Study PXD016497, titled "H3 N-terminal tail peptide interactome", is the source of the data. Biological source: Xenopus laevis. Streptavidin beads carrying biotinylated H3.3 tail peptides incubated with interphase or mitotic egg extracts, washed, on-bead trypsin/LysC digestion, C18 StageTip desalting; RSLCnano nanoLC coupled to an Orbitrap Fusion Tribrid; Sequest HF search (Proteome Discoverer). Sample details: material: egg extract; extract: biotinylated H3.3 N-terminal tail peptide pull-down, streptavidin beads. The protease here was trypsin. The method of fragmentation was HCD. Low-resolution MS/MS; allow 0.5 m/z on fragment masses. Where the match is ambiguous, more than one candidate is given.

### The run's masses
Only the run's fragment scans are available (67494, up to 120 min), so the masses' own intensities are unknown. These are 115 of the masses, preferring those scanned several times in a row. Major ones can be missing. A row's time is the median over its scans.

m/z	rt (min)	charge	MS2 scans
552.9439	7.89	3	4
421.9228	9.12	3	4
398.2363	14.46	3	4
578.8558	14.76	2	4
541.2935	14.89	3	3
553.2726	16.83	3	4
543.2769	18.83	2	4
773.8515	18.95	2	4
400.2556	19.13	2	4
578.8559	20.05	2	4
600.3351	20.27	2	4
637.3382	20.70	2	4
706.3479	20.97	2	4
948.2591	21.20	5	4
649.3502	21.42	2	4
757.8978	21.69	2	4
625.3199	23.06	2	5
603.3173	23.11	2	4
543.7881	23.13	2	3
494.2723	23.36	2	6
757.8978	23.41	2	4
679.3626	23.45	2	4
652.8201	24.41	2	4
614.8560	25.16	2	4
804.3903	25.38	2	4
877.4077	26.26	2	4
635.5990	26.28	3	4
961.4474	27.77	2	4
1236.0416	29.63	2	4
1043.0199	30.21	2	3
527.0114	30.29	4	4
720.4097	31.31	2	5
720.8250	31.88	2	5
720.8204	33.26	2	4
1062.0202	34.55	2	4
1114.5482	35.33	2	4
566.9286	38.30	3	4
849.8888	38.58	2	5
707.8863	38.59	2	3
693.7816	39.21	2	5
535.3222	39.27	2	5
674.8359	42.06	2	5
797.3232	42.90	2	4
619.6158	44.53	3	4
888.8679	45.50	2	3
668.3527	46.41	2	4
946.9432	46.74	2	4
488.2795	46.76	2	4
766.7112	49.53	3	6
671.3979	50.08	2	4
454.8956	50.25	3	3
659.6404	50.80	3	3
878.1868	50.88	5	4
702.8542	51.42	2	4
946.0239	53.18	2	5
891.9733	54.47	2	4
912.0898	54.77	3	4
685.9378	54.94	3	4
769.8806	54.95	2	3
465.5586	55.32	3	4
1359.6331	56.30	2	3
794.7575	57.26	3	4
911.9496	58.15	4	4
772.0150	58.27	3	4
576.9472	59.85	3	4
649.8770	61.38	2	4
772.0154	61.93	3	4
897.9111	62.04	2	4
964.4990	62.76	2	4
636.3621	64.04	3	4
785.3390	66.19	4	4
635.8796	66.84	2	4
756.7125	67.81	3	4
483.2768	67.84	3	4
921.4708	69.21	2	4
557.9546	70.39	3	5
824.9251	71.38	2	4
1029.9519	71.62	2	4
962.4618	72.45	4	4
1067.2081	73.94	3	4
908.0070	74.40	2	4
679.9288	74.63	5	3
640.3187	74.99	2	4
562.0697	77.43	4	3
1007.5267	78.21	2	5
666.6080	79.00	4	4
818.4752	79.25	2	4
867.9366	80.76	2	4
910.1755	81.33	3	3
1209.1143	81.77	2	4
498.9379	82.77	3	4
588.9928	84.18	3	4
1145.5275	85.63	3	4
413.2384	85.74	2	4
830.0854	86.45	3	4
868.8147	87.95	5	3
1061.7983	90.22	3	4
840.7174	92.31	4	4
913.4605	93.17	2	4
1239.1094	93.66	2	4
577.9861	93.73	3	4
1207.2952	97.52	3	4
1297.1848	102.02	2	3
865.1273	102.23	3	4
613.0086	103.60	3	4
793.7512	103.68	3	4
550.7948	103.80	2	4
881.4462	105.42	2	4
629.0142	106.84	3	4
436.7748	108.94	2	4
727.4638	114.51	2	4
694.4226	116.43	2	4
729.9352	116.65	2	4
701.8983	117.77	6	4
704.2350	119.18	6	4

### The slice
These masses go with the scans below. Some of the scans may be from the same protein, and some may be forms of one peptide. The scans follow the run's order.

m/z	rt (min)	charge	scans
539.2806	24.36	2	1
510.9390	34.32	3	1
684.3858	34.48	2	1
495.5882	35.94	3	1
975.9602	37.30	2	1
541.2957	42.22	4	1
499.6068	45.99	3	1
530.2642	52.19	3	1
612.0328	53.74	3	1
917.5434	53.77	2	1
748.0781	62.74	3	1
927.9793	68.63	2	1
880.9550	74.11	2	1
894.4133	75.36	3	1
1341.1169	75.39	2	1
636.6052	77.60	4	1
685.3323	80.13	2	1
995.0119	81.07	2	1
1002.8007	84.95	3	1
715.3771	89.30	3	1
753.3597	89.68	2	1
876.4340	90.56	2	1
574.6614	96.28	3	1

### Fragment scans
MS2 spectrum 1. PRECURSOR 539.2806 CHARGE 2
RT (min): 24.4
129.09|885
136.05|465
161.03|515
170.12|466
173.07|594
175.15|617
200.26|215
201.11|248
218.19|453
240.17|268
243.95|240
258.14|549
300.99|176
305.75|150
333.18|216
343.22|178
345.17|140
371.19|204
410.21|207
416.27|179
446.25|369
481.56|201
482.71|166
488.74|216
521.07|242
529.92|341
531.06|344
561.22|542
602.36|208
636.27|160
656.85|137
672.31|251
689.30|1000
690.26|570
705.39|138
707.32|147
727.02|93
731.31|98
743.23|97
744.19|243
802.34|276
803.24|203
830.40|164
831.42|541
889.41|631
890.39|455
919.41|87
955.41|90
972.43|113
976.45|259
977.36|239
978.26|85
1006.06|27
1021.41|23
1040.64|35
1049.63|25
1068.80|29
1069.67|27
Suggested sequence: TSSIQDLASR (very high)
Protein: Midasin (XELAEV_18027277mg, A0A974HJW6)
Assigned peaks: {"175.15": "y1 +R", "333.18": "y3 +AS", "446.25": "y4 +L", "561.22": "y5 +D", "689.30": "y6 +Q", "345.17": "y6^2", "802.34": "y7 +I", "889.41": "y8 +S", "976.45": "y9 +S", "488.74": "y9^2", "672.31": "y6-NH3", "258.14": "b3-H2O", "371.19": "b4-H2O", "161.03": "a2", "529.92": "precursor-H2O^2", "531.06": "precursor-NH3^2", "690.26": "y6 13C", "890.39": "y8 13C"}

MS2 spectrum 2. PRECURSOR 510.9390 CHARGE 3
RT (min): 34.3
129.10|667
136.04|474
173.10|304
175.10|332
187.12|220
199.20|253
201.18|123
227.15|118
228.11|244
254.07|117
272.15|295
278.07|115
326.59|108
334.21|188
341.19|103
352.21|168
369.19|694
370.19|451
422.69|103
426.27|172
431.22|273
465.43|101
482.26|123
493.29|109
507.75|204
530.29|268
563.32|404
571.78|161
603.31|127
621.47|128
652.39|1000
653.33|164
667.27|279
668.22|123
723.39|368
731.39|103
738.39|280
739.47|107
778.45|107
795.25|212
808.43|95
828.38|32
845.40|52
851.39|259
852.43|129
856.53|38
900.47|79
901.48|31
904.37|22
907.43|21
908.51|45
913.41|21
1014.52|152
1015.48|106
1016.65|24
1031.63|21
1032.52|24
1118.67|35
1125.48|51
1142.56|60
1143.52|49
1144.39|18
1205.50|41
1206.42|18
Suggested sequence: TSTVQYLAHVAGQR (very high)
Protein: Midasin (XELAEV_18027277mg, A0A974HJW6)
Assigned peaks: {"175.10": "y1 +R", "431.22": "y4 +AGQ", "530.29": "y5 +V", "667.27": "y6 +H", "334.21": "y6^2", "738.39": "y7 +A", "851.39": "y8 +L", "426.27": "y8^2", "1014.52": "y9 +Y", "507.75": "y9^2", "1142.56": "y10 +Q", "571.78": "y10^2", "621.47": "y11^2 +V", "1125.48": "y10-NH3", "272.15": "b3-H2O", "136.04": "imm. Y", "668.22": "y6 13C", "739.47": "y7 13C", "852.43": "y8 13C", "1015.48": "y9 13C", "1143.52": "y10 13C"}

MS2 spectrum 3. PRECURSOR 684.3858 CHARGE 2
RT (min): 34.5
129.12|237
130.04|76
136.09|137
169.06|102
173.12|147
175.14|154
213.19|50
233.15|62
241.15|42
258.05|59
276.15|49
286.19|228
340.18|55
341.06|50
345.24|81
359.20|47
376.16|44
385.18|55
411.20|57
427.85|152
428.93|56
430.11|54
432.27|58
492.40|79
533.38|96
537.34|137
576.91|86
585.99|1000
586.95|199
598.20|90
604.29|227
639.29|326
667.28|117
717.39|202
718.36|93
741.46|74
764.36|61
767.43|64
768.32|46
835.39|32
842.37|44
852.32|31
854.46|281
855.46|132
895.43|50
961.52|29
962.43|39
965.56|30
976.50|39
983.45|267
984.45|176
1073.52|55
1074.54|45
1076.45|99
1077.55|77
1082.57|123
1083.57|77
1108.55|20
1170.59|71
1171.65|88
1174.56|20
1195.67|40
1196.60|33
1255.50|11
Suggested sequence: TALVEHLATVTGR (very high)
Protein: Midasin (XELAEV_18027277mg, A0A974HJW6)
Assigned peaks: {"175.14": "y1 +R", "432.27": "y4 +VTG", "533.38": "y5 +T", "604.29": "y6 +A", "717.39": "y7 +L", "359.20": "y7^2", "854.46": "y8 +H", "427.85": "y8^2", "983.45": "y9 +E", "492.40": "y9^2", "1082.57": "y10 +V", "1195.67": "y11 +L", "598.20": "y11^2", "173.12": "b2 +TA", "286.19": "b3 +L", "385.18": "b4 +V", "764.36": "b7 +EHL", "835.39": "b8 +A", "965.56": "y9-H2O", "1108.55": "a11", "718.36": "y7 13C", "855.46": "y8 13C", "984.45": "y9 13C", "1083.57": "y10 13C", "1196.60": "y11 13C"}

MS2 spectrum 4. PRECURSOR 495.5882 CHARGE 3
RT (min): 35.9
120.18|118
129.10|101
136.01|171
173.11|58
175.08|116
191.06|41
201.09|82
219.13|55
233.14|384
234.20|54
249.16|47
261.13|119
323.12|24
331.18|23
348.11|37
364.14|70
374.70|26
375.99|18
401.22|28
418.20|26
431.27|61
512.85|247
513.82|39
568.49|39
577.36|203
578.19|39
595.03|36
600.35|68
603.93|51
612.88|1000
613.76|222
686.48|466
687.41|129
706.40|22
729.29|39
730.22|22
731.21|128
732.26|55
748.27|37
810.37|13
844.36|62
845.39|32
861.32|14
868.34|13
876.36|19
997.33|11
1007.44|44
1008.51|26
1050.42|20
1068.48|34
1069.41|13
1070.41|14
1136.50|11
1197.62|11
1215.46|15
Suggested sequence: LFAEYLSNESRR (very high)
Protein: Coatomer subunit epsilon (cope.L, A0A1L8HXP4)
Assigned peaks: {"175.08": "y1 +R", "418.20": "y3 +SR", "748.27": "y6 +SNE", "374.70": "y6^2", "431.27": "y7^2 +L", "512.85": "y8^2 +Y", "577.36": "y9^2 +E", "612.88": "y10^2 +A", "686.48": "y11^2 +F", "261.13": "b2 +LF", "401.22": "y3-NH3", "731.21": "y6-NH3", "603.93": "y10-H2O^2", "233.14": "a2", "120.18": "imm. F", "136.01": "imm. Y", "732.26": "y6-NH3 13C"}

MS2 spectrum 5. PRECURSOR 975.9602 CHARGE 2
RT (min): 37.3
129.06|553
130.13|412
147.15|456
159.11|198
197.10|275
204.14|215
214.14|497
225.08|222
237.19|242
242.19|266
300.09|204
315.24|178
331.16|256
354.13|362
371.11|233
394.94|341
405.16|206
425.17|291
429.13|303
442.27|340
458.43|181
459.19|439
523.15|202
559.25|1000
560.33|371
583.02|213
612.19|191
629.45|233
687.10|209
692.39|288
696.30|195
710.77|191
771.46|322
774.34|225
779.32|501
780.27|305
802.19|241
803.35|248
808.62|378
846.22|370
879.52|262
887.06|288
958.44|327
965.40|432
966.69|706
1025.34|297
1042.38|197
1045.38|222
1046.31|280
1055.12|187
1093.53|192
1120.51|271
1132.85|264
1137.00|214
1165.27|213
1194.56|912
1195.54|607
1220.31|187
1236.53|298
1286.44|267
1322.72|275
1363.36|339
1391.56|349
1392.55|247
Suggested sequence: QLEAWQTQSVSGTEEEK isolated at M+1 (very high)
Protein: Midasin (XELAEV_18027277mg, A0A974HJW6)
Assigned peaks: {"147.15": "y1 +K", "405.16": "y3 +EE", "692.39": "y6 +GTE", "779.32": "y7 +S", "965.40": "y9 +SV", "1093.53": "y10 +Q", "1194.56": "y11 +T", "1322.72": "y12 +Q", "242.19": "b2 +QL", "371.11": "b3 +E", "442.27": "b4 +A", "129.06": "y1-H2O", "225.08": "b2-NH3", "354.13": "b3-NH3", "425.17": "b4-NH3", "214.14": "a2", "966.69": "precursor-H2O^2", "159.11": "imm. W", "780.27": "y7 13C", "1195.54": "y11 13C"}

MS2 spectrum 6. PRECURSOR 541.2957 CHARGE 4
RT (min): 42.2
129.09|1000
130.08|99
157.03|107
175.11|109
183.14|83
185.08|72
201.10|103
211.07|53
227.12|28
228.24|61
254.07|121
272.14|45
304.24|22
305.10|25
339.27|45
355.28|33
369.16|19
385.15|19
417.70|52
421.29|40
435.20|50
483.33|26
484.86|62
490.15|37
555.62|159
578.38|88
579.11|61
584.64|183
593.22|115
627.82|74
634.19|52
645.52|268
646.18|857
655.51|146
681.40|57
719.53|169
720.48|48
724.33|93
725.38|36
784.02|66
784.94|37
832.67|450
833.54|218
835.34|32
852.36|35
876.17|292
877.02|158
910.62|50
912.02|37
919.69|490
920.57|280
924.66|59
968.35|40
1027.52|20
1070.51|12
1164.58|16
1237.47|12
Suggested sequence: VKPSSPEKEVERDVFLFR (very high)
Protein: Coatomer subunit epsilon (cope.L, A0A1L8HXP4)
Assigned peaks: {"175.11": "y1 +R", "435.20": "y3 +LF", "681.40": "y5 +VF", "655.51": "y10^2", "719.53": "y11^2 +K", "784.02": "y12^2 +E", "832.67": "y13^2 +P", "555.62": "y13^3", "876.17": "y14^2 +S", "584.64": "y14^3", "919.69": "y15^2 +S", "968.35": "y16^2 +P", "228.24": "b2 +VK", "157.03": "y1-H2O", "304.24": "y2-H2O", "305.10": "y2-NH3", "910.62": "y15-H2O^2", "211.07": "b2-NH3", "912.02": "b16-H2O^2", "578.38": "b6-H2O or y14-H2O^3"}

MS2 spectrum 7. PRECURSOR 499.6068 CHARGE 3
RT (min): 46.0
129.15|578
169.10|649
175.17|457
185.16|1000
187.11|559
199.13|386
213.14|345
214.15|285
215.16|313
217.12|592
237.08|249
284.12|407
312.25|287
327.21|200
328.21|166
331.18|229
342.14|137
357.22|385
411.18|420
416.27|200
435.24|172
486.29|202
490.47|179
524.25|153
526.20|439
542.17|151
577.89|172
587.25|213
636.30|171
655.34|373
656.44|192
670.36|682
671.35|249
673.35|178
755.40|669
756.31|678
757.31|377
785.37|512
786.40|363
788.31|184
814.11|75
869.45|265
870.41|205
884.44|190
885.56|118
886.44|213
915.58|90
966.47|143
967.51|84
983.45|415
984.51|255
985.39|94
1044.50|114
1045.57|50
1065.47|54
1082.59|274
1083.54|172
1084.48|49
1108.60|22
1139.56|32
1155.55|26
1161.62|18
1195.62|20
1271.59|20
Suggested sequence: LSTIVNLTEDVHR (very high)
Protein: Midasin (XELAEV_18027277mg, A0A974HJW6)
Assigned peaks: {"175.17": "y1 +R", "312.25": "y2 +H", "411.18": "y3 +V", "526.20": "y4 +D", "655.34": "y5 +E", "756.31": "y6 +T", "869.45": "y7 +L", "435.24": "y7^2", "983.45": "y8 +N", "1082.59": "y9 +V", "542.17": "y9^2", "1195.62": "y10 +I", "966.47": "y8-NH3", "1065.47": "y9-NH3", "284.12": "b3-H2O", "486.29": "b9^2 or a5", "656.44": "y5 13C", "757.31": "y6 13C", "967.51": "y8-NH3 13C", "984.51": "y8 13C", "1083.54": "y9 13C"}

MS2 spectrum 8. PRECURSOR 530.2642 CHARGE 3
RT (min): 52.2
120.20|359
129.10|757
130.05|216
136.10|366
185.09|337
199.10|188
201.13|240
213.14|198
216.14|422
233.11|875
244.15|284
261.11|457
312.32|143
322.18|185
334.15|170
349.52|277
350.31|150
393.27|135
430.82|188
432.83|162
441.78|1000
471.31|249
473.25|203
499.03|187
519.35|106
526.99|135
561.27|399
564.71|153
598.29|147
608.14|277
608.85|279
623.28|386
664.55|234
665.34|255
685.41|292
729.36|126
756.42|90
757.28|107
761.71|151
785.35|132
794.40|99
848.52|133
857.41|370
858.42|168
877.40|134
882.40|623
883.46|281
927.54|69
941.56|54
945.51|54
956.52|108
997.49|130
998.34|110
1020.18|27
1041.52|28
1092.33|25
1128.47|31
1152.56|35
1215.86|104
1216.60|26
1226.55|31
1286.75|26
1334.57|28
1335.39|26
Suggested sequence: LFLSMDPSHGEISR (very high)
Protein: Midasin (XELAEV_18027277mg, A0A974HJW6)
Assigned peaks: {"561.27": "y5", "785.35": "y7 +SH", "393.27": "y7^2", "882.40": "y8 +P", "441.78": "y8^2", "997.49": "y9 +D", "499.03": "y9^2", "1128.47": "y10 +M", "564.71": "y10^2", "261.11": "b2 +LF", "664.55": "b12^2", "432.83": "y8-H2O^2", "729.36": "y13-H2O^2", "233.11": "a2", "608.14": "b11^2 or y11^2", "120.20": "imm. F", "883.46": "y8 13C"}

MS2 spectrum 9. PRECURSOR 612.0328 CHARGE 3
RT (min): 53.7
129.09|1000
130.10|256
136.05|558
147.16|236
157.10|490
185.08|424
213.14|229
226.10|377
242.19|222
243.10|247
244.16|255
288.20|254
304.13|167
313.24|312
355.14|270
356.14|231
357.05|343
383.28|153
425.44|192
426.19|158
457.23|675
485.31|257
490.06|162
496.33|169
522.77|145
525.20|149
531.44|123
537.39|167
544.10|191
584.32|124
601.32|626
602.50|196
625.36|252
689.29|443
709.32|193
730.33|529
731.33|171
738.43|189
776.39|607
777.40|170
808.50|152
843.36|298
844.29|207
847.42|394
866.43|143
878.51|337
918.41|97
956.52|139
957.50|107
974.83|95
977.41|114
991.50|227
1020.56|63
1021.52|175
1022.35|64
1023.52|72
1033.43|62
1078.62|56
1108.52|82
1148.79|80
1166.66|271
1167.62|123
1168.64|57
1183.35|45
Suggested sequence: ALQLNKPIILEGSPGVGK (very high)
Protein: Midasin (XELAEV_18027277mg, A0A974HJW6)
Assigned peaks: {"147.16": "y1 +K", "457.23": "y5", "601.32": "y7 +GS", "730.33": "y8 +E", "843.36": "y9 +L", "956.52": "y10 +I", "1166.66": "y12 +PI", "185.08": "b2 +AL", "313.24": "b3 +Q", "426.19": "b4 +L", "383.28": "b7^2 +NKP", "878.51": "b8 +I", "991.50": "b9 +I", "496.33": "b9^2", "689.29": "b13^2", "738.43": "b14^2 +P", "129.09": "y1-H2O", "1148.79": "y12-H2O", "157.10": "a2", "584.32": "y7-NH3 or y12^2", "602.50": "y7 13C", "731.33": "y8 13C", "844.29": "y9 13C", "957.50": "y10 13C", "1167.62": "y12 13C"}

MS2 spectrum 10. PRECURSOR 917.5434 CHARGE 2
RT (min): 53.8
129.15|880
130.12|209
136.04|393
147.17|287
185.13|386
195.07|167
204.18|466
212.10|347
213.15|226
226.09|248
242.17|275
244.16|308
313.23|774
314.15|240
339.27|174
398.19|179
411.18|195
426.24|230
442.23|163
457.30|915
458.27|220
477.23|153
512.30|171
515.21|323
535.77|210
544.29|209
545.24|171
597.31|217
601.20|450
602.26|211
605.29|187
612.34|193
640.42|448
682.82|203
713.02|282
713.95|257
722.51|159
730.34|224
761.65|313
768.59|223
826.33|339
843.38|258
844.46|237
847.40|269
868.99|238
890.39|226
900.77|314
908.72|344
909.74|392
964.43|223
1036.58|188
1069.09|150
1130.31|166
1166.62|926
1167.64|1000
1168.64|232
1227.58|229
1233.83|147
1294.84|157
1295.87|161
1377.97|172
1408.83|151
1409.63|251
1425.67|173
Same neutral mass as scan 9, in a different charge state and at about the same time. The peaks in common include that scan's b3, b4, y1, y5, y7, y8, y9 and y12.
Suggested sequence: ALQLNKPIILEGSPGVGK (very high)
Protein: Midasin (XELAEV_18027277mg, A0A974HJW6)
Assigned peaks: {"147.17": "y1 +K", "204.18": "y2 +G", "457.30": "y5 +PGV", "544.29": "y6 +S", "601.20": "y7 +G", "730.34": "y8 +E", "843.38": "y9 +L", "1166.62": "y12 +PII", "1294.84": "y13 +K", "1408.83": "y14 +N", "761.65": "y15^2 +L", "185.13": "b2 +AL", "313.23": "b3 +Q", "426.24": "b4 +L", "1233.83": "b11", "129.15": "y1-H2O", "398.19": "a4", "512.30": "a5", "640.42": "a6", "908.72": "precursor-H2O^2", "458.27": "y5 13C", "602.26": "y7 13C"}

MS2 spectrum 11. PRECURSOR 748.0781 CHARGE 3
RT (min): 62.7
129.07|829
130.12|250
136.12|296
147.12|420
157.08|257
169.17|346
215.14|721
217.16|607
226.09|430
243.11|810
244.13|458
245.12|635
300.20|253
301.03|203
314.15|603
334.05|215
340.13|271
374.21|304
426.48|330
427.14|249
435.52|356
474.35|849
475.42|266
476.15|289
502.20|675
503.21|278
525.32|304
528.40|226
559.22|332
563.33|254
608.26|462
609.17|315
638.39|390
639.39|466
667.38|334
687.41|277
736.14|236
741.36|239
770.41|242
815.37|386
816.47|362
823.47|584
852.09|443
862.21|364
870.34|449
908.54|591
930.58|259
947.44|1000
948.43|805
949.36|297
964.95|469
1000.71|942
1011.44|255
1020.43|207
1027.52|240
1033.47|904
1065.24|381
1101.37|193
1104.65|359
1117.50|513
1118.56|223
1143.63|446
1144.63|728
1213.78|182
Suggested sequence: LEAIDVDKLKPEELTSNLSK (high)
Protein: Midasin (XELAEV_18027277mg, A0A974HJW6)
Assigned peaks: {"147.12": "y1 +K", "1020.43": "y9", "1117.50": "y10 +P", "559.22": "y10^2", "908.54": "y16^2", "964.95": "y17^2 +I", "1000.71": "y18^2 +A", "1065.24": "y19^2 +E", "243.11": "b2 +LE", "314.15": "b3 +A", "427.14": "b4 +I", "563.33": "b10^2", "741.36": "b13^2 +PEE", "129.07": "y1-H2O", "215.14": "a2", "667.38": "y18^3 or b12-H2O^2", "1118.56": "y10 13C"}

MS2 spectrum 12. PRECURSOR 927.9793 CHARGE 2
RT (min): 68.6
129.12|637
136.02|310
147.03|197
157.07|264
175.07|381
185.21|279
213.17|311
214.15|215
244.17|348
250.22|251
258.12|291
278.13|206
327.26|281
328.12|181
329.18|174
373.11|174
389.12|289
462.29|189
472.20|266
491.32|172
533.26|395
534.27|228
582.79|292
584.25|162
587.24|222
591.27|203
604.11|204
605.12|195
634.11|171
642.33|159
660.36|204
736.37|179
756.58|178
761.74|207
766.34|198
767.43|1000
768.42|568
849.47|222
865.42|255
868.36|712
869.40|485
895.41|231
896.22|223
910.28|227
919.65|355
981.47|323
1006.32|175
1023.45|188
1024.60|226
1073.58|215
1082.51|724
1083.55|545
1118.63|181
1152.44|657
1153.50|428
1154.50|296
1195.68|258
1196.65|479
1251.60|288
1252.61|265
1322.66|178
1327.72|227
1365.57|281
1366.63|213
Suggested sequence: GVIDGSMLTITPHPNFR (very high)
Protein: Midasin (XELAEV_18027277mg, A0A974HJW6)
Assigned peaks: {"175.07": "y1 +R", "533.26": "y4 +PNF", "767.43": "y6 +PH", "868.36": "y7 +T", "981.47": "y8 +I", "491.32": "y8^2", "1082.51": "y9 +T", "1195.68": "y10 +L", "157.07": "b2 +GV", "660.36": "b7", "1322.66": "b13", "642.33": "b7-H2O", "129.12": "a2", "768.42": "y6 13C", "869.40": "y7 13C", "1083.55": "y9 13C"}

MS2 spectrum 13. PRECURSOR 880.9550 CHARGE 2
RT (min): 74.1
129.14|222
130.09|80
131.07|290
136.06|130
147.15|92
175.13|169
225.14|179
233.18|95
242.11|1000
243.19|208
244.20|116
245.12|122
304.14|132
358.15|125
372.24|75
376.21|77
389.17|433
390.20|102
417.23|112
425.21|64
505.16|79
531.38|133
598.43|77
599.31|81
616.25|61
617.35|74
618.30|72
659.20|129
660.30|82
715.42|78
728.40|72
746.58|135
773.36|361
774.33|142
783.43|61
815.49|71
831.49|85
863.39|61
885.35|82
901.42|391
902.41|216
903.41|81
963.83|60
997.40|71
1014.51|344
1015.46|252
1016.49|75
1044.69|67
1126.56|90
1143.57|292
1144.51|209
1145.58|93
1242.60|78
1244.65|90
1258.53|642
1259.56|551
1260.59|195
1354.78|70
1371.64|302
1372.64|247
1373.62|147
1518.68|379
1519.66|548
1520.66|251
Suggested sequence: LQFLDELQNQNLER isolated at M+1 (high)
Protein: Midasin (XELAEV_18027277mg, A0A974HJW6)
Assigned peaks: {"175.13": "y1 +R", "304.14": "y2 +E", "417.23": "y3 +L", "531.38": "y4 +N", "659.20": "y5 +Q", "773.36": "y6 +N", "901.42": "y7 +Q", "1014.51": "y8 +L", "1143.57": "y9 +E", "1258.53": "y10 +D", "1371.64": "y11 +L", "1518.68": "y12 +F", "242.11": "b2 +LQ", "389.17": "b3 +F", "617.35": "b5 +LD", "997.40": "y8-NH3", "1126.56": "y9-NH3", "1354.78": "y11-NH3", "225.14": "b2-NH3", "372.24": "b3-NH3", "599.31": "b5-H2O", "728.40": "b6-H2O", "390.20": "b3 13C", "774.33": "y6 13C", "902.41": "y7 13C", "1015.46": "y8 13C", "1144.51": "y9 13C", "1259.56": "y10 13C", "1372.64": "y11 13C"}

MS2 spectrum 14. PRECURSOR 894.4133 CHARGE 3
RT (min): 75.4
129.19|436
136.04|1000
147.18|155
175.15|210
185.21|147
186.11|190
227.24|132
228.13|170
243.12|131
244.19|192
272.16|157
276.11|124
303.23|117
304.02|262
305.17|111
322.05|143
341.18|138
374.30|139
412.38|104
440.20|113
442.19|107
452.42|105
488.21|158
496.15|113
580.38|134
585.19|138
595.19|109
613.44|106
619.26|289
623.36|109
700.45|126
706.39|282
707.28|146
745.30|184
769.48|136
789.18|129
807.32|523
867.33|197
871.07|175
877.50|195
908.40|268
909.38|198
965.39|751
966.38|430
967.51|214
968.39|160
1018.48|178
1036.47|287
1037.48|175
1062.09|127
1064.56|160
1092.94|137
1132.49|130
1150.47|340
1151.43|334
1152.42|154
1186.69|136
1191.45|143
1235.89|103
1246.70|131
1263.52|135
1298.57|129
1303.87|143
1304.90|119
Suggested sequence: GTYFQGNSITDYALNAGTTSMNAQR (very high)
Protein: Midasin (XELAEV_18027277mg, A0A974HJW6)
Assigned peaks: {"175.15": "y1 +R", "303.23": "y2 +Q", "374.30": "y3 +A", "488.21": "y4 +N", "619.26": "y5 +M", "706.39": "y6 +S", "807.32": "y7 +T", "908.40": "y8 +T", "965.39": "y9 +G", "1036.47": "y10 +A", "1150.47": "y11 +N", "1263.52": "y12 +L", "322.05": "b3 +GTY", "1018.48": "y10-H2O", "1132.49": "y11-H2O", "304.02": "b3-H2O", "136.04": "imm. Y", "707.28": "y6 13C", "909.38": "y8 13C", "966.38": "y9 13C", "1037.48": "y10 13C"}

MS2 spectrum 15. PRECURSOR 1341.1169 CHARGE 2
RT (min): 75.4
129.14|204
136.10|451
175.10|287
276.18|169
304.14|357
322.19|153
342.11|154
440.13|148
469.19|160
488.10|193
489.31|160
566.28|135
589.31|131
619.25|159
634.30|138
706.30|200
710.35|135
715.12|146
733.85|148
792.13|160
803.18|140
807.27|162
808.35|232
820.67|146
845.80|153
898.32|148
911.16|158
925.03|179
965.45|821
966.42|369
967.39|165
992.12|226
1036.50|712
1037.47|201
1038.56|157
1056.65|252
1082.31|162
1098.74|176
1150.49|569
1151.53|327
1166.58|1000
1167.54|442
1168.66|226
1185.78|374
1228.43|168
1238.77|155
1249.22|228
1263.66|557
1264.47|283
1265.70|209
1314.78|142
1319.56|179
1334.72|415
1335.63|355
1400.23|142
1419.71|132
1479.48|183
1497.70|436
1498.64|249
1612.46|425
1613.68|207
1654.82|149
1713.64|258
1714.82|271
Same neutral mass as scan 14, in a different charge state and at about the same time. Shared peaks include that scan's b3, y1, y5, y6, y9, y10, y11 and y12.
Suggested sequence: GTYFQGNSITDYALNAGTTSMNAQR (very high)
Protein: Midasin (XELAEV_18027277mg, A0A974HJW6)
Assigned peaks: {"175.10": "y1 +R", "619.25": "y5", "706.30": "y6 +S", "965.45": "y9 +GTT", "1036.50": "y10 +A", "1150.49": "y11 +N", "1263.66": "y12 +L", "1334.72": "y13 +A", "1497.70": "y14 +Y", "1713.64": "y16 +TD", "322.19": "b3 +GTY", "469.19": "b4 +F", "304.14": "b3-H2O", "1166.58": "b11-H2O", "1319.56": "a12", "807.27": "y7 or y15^2", "136.10": "imm. Y", "966.42": "y9 13C", "1037.47": "y10 13C", "1151.53": "y11 13C", "1167.54": "b11-H2O 13C", "1264.47": "y12 13C", "1335.63": "y13 13C", "1498.64": "y14 13C", "1714.82": "y16 13C"}

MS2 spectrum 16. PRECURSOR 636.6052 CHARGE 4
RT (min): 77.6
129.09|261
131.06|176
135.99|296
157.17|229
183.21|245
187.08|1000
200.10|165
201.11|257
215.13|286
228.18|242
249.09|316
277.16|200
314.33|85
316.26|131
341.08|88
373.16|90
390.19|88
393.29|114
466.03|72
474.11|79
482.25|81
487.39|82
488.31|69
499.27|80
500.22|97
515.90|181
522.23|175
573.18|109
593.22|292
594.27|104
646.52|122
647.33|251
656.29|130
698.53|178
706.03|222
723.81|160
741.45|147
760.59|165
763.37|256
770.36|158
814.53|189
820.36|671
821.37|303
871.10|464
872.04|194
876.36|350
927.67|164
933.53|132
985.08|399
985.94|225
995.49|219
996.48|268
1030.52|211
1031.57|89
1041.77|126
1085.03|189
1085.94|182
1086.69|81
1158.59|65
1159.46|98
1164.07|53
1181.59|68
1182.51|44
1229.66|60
Suggested sequence: TLSASLDILELRPVKGESGWLEK isolated at M+2 (very high)
Protein: Midasin (XELAEV_18027277mg, A0A974HJW6)
Assigned peaks: {"1229.66": "y11", "814.53": "y14^2 +ELR", "871.10": "y15^2 +L", "927.67": "y16^2 +I", "985.08": "y17^2 +D", "1041.77": "y18^2 +L", "1085.03": "y19^2 +S", "1164.07": "y21^2 +SA", "215.13": "b2 +TL", "373.16": "b4 +SA", "573.18": "b6 +SL", "129.09": "y1-H2O", "187.08": "a2"}

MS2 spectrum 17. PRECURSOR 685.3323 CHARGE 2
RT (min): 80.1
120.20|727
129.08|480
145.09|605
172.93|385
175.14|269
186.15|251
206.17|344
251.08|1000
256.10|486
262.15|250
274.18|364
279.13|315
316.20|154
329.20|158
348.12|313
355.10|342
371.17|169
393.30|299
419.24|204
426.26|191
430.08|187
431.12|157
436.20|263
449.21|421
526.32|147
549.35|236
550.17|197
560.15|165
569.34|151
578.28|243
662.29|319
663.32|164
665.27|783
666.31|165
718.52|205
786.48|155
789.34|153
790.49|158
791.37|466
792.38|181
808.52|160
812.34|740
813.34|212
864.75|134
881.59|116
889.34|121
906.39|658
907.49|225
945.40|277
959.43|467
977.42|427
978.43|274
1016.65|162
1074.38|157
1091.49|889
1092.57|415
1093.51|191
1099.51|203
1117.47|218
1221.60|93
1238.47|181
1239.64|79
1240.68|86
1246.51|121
Suggested sequence: MFNADELINFR (very high)
Protein: Midasin (XELAEV_18027277mg, A0A974HJW6)
Assigned peaks: {"175.14": "y1 +R", "436.20": "y3 +NF", "549.35": "y4 +I", "662.29": "y5 +L", "791.37": "y6 +E", "906.39": "y7 +D", "977.42": "y8 +A", "1091.49": "y9 +N", "1238.47": "y10 +F", "279.13": "b2 +MF", "419.24": "y3-NH3", "251.08": "a2", "120.20": "imm. F", "663.32": "y5 13C", "792.38": "y6 13C", "907.49": "y7 13C", "978.43": "y8 13C", "1092.57": "y9 13C", "1239.64": "y10 13C"}

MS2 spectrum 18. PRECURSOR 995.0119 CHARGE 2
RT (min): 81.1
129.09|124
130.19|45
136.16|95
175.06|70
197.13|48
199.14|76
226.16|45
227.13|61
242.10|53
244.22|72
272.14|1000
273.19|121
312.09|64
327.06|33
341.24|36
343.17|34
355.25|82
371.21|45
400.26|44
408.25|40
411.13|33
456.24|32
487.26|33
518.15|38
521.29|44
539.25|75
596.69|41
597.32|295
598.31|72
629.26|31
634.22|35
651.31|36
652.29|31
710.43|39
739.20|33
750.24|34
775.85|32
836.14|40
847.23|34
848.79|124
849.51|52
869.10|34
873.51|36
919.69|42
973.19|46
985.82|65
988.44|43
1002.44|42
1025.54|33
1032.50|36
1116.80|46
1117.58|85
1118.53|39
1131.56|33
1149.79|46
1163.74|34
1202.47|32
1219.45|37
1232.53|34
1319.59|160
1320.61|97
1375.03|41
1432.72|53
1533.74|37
Suggested sequence: LLQTTISDEDYIPLDPR (very high)
Protein: Midasin (XELAEV_18027277mg, A0A974HJW6)
Assigned peaks: {"175.06": "y1 +R", "272.14": "y2 +P", "597.32": "y5 +PLD", "710.43": "y6 +I", "873.51": "y7 +Y", "988.44": "y8 +D", "1117.58": "y9 +E", "1232.53": "y10 +D", "1319.59": "y11 +S", "1432.72": "y12 +I", "1533.74": "y13 +T", "227.13": "b2 +LL", "355.25": "b3 +Q", "456.24": "b4 +T", "539.25": "b5-H2O", "199.14": "a2", "136.16": "imm. Y", "598.31": "y5 13C", "1118.53": "y9 13C", "1320.61": "y11 13C"}

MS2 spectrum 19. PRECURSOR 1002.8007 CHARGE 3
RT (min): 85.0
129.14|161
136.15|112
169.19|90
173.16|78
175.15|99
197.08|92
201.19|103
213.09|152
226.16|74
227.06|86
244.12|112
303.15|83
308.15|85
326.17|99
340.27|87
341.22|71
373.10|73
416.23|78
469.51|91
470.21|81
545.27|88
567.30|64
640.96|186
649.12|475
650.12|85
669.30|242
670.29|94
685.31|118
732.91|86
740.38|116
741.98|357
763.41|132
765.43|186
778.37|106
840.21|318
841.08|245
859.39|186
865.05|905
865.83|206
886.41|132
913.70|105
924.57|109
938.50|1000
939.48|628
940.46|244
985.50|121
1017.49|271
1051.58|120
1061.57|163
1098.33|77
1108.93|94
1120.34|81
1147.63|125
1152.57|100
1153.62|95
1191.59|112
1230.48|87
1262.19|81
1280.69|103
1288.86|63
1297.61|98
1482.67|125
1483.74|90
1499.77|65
Suggested sequence: no peptide assigned

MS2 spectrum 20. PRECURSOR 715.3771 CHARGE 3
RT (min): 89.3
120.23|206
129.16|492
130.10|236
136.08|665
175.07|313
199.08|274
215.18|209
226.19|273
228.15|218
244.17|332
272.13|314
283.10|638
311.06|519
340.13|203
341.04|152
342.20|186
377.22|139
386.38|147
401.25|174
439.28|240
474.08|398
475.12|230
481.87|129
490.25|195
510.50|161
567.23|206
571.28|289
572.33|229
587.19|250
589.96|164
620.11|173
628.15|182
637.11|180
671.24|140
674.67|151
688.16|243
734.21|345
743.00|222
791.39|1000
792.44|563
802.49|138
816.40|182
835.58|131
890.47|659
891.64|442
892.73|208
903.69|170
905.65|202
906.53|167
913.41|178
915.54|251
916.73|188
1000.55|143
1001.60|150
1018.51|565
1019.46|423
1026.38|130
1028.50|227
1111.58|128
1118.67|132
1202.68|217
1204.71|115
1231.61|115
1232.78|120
Suggested sequence: YFYITPQNVQVGYSVLPR (very high)
Protein: Midasin (XELAEV_18027277mg, A0A974HJW6)
Assigned peaks: {"175.07": "y1 +R", "272.13": "y2 +P", "571.28": "y5 +SVL", "734.21": "y6 +Y", "791.39": "y7 +G", "890.47": "y8 +V", "1018.51": "y9 +Q", "1231.61": "y11 +NV", "311.06": "b2 +YF", "474.08": "b3 +Y", "587.19": "b4 +I", "688.16": "b5 +T", "913.41": "b7 +PQ", "283.10": "a2", "136.08": "imm. Y", "792.44": "y7 13C", "891.64": "y8 13C", "1019.46": "y9 13C"}

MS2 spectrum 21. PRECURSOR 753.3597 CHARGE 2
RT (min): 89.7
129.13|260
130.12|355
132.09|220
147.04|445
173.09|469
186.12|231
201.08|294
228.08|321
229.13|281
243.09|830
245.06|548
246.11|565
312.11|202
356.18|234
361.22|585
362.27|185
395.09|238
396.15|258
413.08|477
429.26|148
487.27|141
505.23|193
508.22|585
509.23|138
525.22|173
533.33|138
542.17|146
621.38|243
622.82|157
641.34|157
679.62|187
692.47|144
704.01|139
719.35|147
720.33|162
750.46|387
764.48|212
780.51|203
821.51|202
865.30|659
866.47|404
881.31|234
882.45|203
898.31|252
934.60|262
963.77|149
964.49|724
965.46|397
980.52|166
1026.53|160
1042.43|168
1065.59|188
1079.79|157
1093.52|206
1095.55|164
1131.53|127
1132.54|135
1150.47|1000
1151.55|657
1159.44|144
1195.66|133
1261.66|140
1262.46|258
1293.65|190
Suggested sequence: (ac)-ANQGEVDELFDVK (very high)
Protein: Coatomer subunit epsilon (cope.L, A0A1L8HXP4)
Assigned peaks: {"147.04": "y1 +K", "246.11": "y2 +V", "361.22": "y3 +D", "508.22": "y4 +F", "621.38": "y5 +L", "750.46": "y6 +E", "865.30": "y7 +D", "964.49": "y8 +V", "1093.52": "y9 +E", "1150.47": "y10 +G", "228.08": "b2 +(ac)-AN", "356.18": "b3 +Q", "413.08": "b4 +G", "542.17": "b5 +E", "641.34": "b6 +V", "129.13": "y1-H2O", "1132.54": "y10-H2O", "395.09": "b4-H2O", "396.15": "b4-NH3", "525.22": "b5-NH3", "362.27": "y3 13C", "509.23": "y4 13C", "866.47": "y7 13C", "965.46": "y8 13C", "1151.55": "y10 13C"}

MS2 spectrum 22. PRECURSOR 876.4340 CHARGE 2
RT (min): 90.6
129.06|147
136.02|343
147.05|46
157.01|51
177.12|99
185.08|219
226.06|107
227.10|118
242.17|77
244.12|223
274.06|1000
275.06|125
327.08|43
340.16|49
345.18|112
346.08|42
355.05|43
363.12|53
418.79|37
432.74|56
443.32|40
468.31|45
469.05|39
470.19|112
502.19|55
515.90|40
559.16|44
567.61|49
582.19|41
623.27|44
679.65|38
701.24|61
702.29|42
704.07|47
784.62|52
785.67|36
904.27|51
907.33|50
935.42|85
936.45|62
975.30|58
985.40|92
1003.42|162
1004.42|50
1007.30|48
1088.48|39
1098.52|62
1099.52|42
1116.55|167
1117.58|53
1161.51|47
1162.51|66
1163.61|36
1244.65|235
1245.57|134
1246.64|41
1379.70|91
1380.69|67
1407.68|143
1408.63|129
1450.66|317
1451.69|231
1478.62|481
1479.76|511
Suggested sequence: ENEFDRLVLQYAPSA (very high)
Protein: Coatomer subunit epsilon (cope.L, A0A1L8HXP4)
Assigned peaks: {"177.12": "y2 +SA", "274.06": "y3 +P", "345.18": "y4 +A", "1379.70": "y12", "244.12": "b2 +EN", "904.27": "b7", "1003.42": "b8 +V", "1116.55": "b9 +L", "1244.65": "b10 +Q", "1407.68": "b11 +Y", "1478.62": "b12 +A", "327.08": "y4-H2O", "226.06": "b2-H2O", "227.10": "b2-NH3", "355.05": "b3-H2O", "502.19": "b4-H2O", "985.40": "b8-H2O", "1098.52": "b9-H2O", "1088.48": "a9", "136.02": "imm. Y", "1004.42": "b8 13C", "1245.57": "b10 13C", "1380.69": "y12 13C", "1408.63": "b11 13C", "1479.76": "b12 13C"}

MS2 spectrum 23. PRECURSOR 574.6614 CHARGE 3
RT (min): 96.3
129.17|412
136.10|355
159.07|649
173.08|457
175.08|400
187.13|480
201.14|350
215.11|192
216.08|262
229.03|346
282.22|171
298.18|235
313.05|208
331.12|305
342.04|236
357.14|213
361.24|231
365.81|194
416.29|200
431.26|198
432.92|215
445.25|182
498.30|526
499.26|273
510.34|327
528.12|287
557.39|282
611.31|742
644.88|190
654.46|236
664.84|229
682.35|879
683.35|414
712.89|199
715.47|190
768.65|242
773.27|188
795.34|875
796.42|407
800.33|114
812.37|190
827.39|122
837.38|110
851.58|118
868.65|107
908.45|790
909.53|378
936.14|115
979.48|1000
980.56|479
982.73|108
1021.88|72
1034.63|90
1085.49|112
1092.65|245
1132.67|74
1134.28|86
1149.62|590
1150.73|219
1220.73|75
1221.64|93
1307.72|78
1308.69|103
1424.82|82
Suggested sequence: VSLDSAGLALLALHWR (very high)
Protein: Midasin (XELAEV_18027277mg, A0A974HJW6)
Assigned peaks: {"175.08": "y1 +R", "361.24": "y2 +W", "498.30": "y3 +H", "611.31": "y4 +L", "682.35": "y5 +A", "795.34": "y6 +L", "908.45": "y7 +L", "979.48": "y8 +A", "1092.65": "y9 +L", "1149.62": "y10 +G", "1220.73": "y11 +A", "1307.72": "y12 +S", "654.46": "y12^2", "768.65": "y14^2 +LD", "812.37": "y15^2 +S", "187.13": "b2 +VS", "1132.67": "y10-NH3", "282.22": "b3-H2O", "159.07": "imm. W", "683.35": "y5 13C", "796.42": "y6 13C", "909.53": "y7 13C", "980.56": "y8 13C", "1150.73": "y10 13C"}

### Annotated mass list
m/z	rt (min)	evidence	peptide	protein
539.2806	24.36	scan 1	TSSIQDLASR	Midasin (A0A974HJW6)
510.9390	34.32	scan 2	TSTVQYLAHVAGQR	Midasin (A0A974HJW6)
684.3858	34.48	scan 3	TALVEHLATVTGR	Midasin (A0A974HJW6)
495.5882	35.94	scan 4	LFAEYLSNESRR	cope.L
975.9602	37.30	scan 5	QLEAWQTQSVSGTEEEK isolated at M+1	Midasin (A0A974HJW6)
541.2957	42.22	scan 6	VKPSSPEKEVERDVFLFR	cope.L
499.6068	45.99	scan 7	LSTIVNLTEDVHR	Midasin (A0A974HJW6)
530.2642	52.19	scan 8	LFLSMDPSHGEISR	Midasin (A0A974HJW6)
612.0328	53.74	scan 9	ALQLNKPIILEGSPGVGK	Midasin (A0A974HJW6)
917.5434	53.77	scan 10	ALQLNKPIILEGSPGVGK	Midasin (A0A974HJW6)
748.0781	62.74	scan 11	LEAIDVDKLKPEELTSNLSK	Midasin (A0A974HJW6)
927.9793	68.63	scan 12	GVIDGSMLTITPHPNFR	Midasin (A0A974HJW6)
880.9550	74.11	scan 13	LQFLDELQNQNLER isolated at M+1	Midasin (A0A974HJW6)
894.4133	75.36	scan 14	GTYFQGNSITDYALNAGTTSMNAQR	Midasin (A0A974HJW6)
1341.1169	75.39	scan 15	GTYFQGNSITDYALNAGTTSMNAQR	Midasin (A0A974HJW6)
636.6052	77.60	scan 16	TLSASLDILELRPVKGESGWLEK isolated at M+2	Midasin (A0A974HJW6)
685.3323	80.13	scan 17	MFNADELINFR	Midasin (A0A974HJW6)
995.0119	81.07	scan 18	LLQTTISDEDYIPLDPR	Midasin (A0A974HJW6)
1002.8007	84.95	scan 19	not assigned	-
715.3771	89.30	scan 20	YFYITPQNVQVGYSVLPR	Midasin (A0A974HJW6)
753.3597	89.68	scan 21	(ac)-ANQGEVDELFDVK	cope.L
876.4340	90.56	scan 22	ENEFDRLVLQYAPSA	cope.L
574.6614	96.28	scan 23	VSLDSAGLALLALHWR	Midasin (A0A974HJW6)

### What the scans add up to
- Scans 1, 2, 3, 5, 7, 8, 9, 10, 11, 12, 13, 14, 15, 16, 17, 18, 20 and 23: 16 peptides of Midasin (XELAEV_18027277mg, A0A974HJW6). These scans cover residues 261-285, 378-390, 727-740, 1718-1730, 1760-1784, 1788-1805, 2056-2073, 2320-2350, 2626-2642, 2775-2790, 2864-2886, 3375-3384, 5214-5233 and 5301-5317 of its 5606 residues.
- Scans 4, 6, 21 and 22: 4 peptides of Coatomer subunit epsilon (cope.L, A0A1L8HXP4). These scans cover residues 2-14, 32-49, 77-88 and 285-299 of its 299 residues.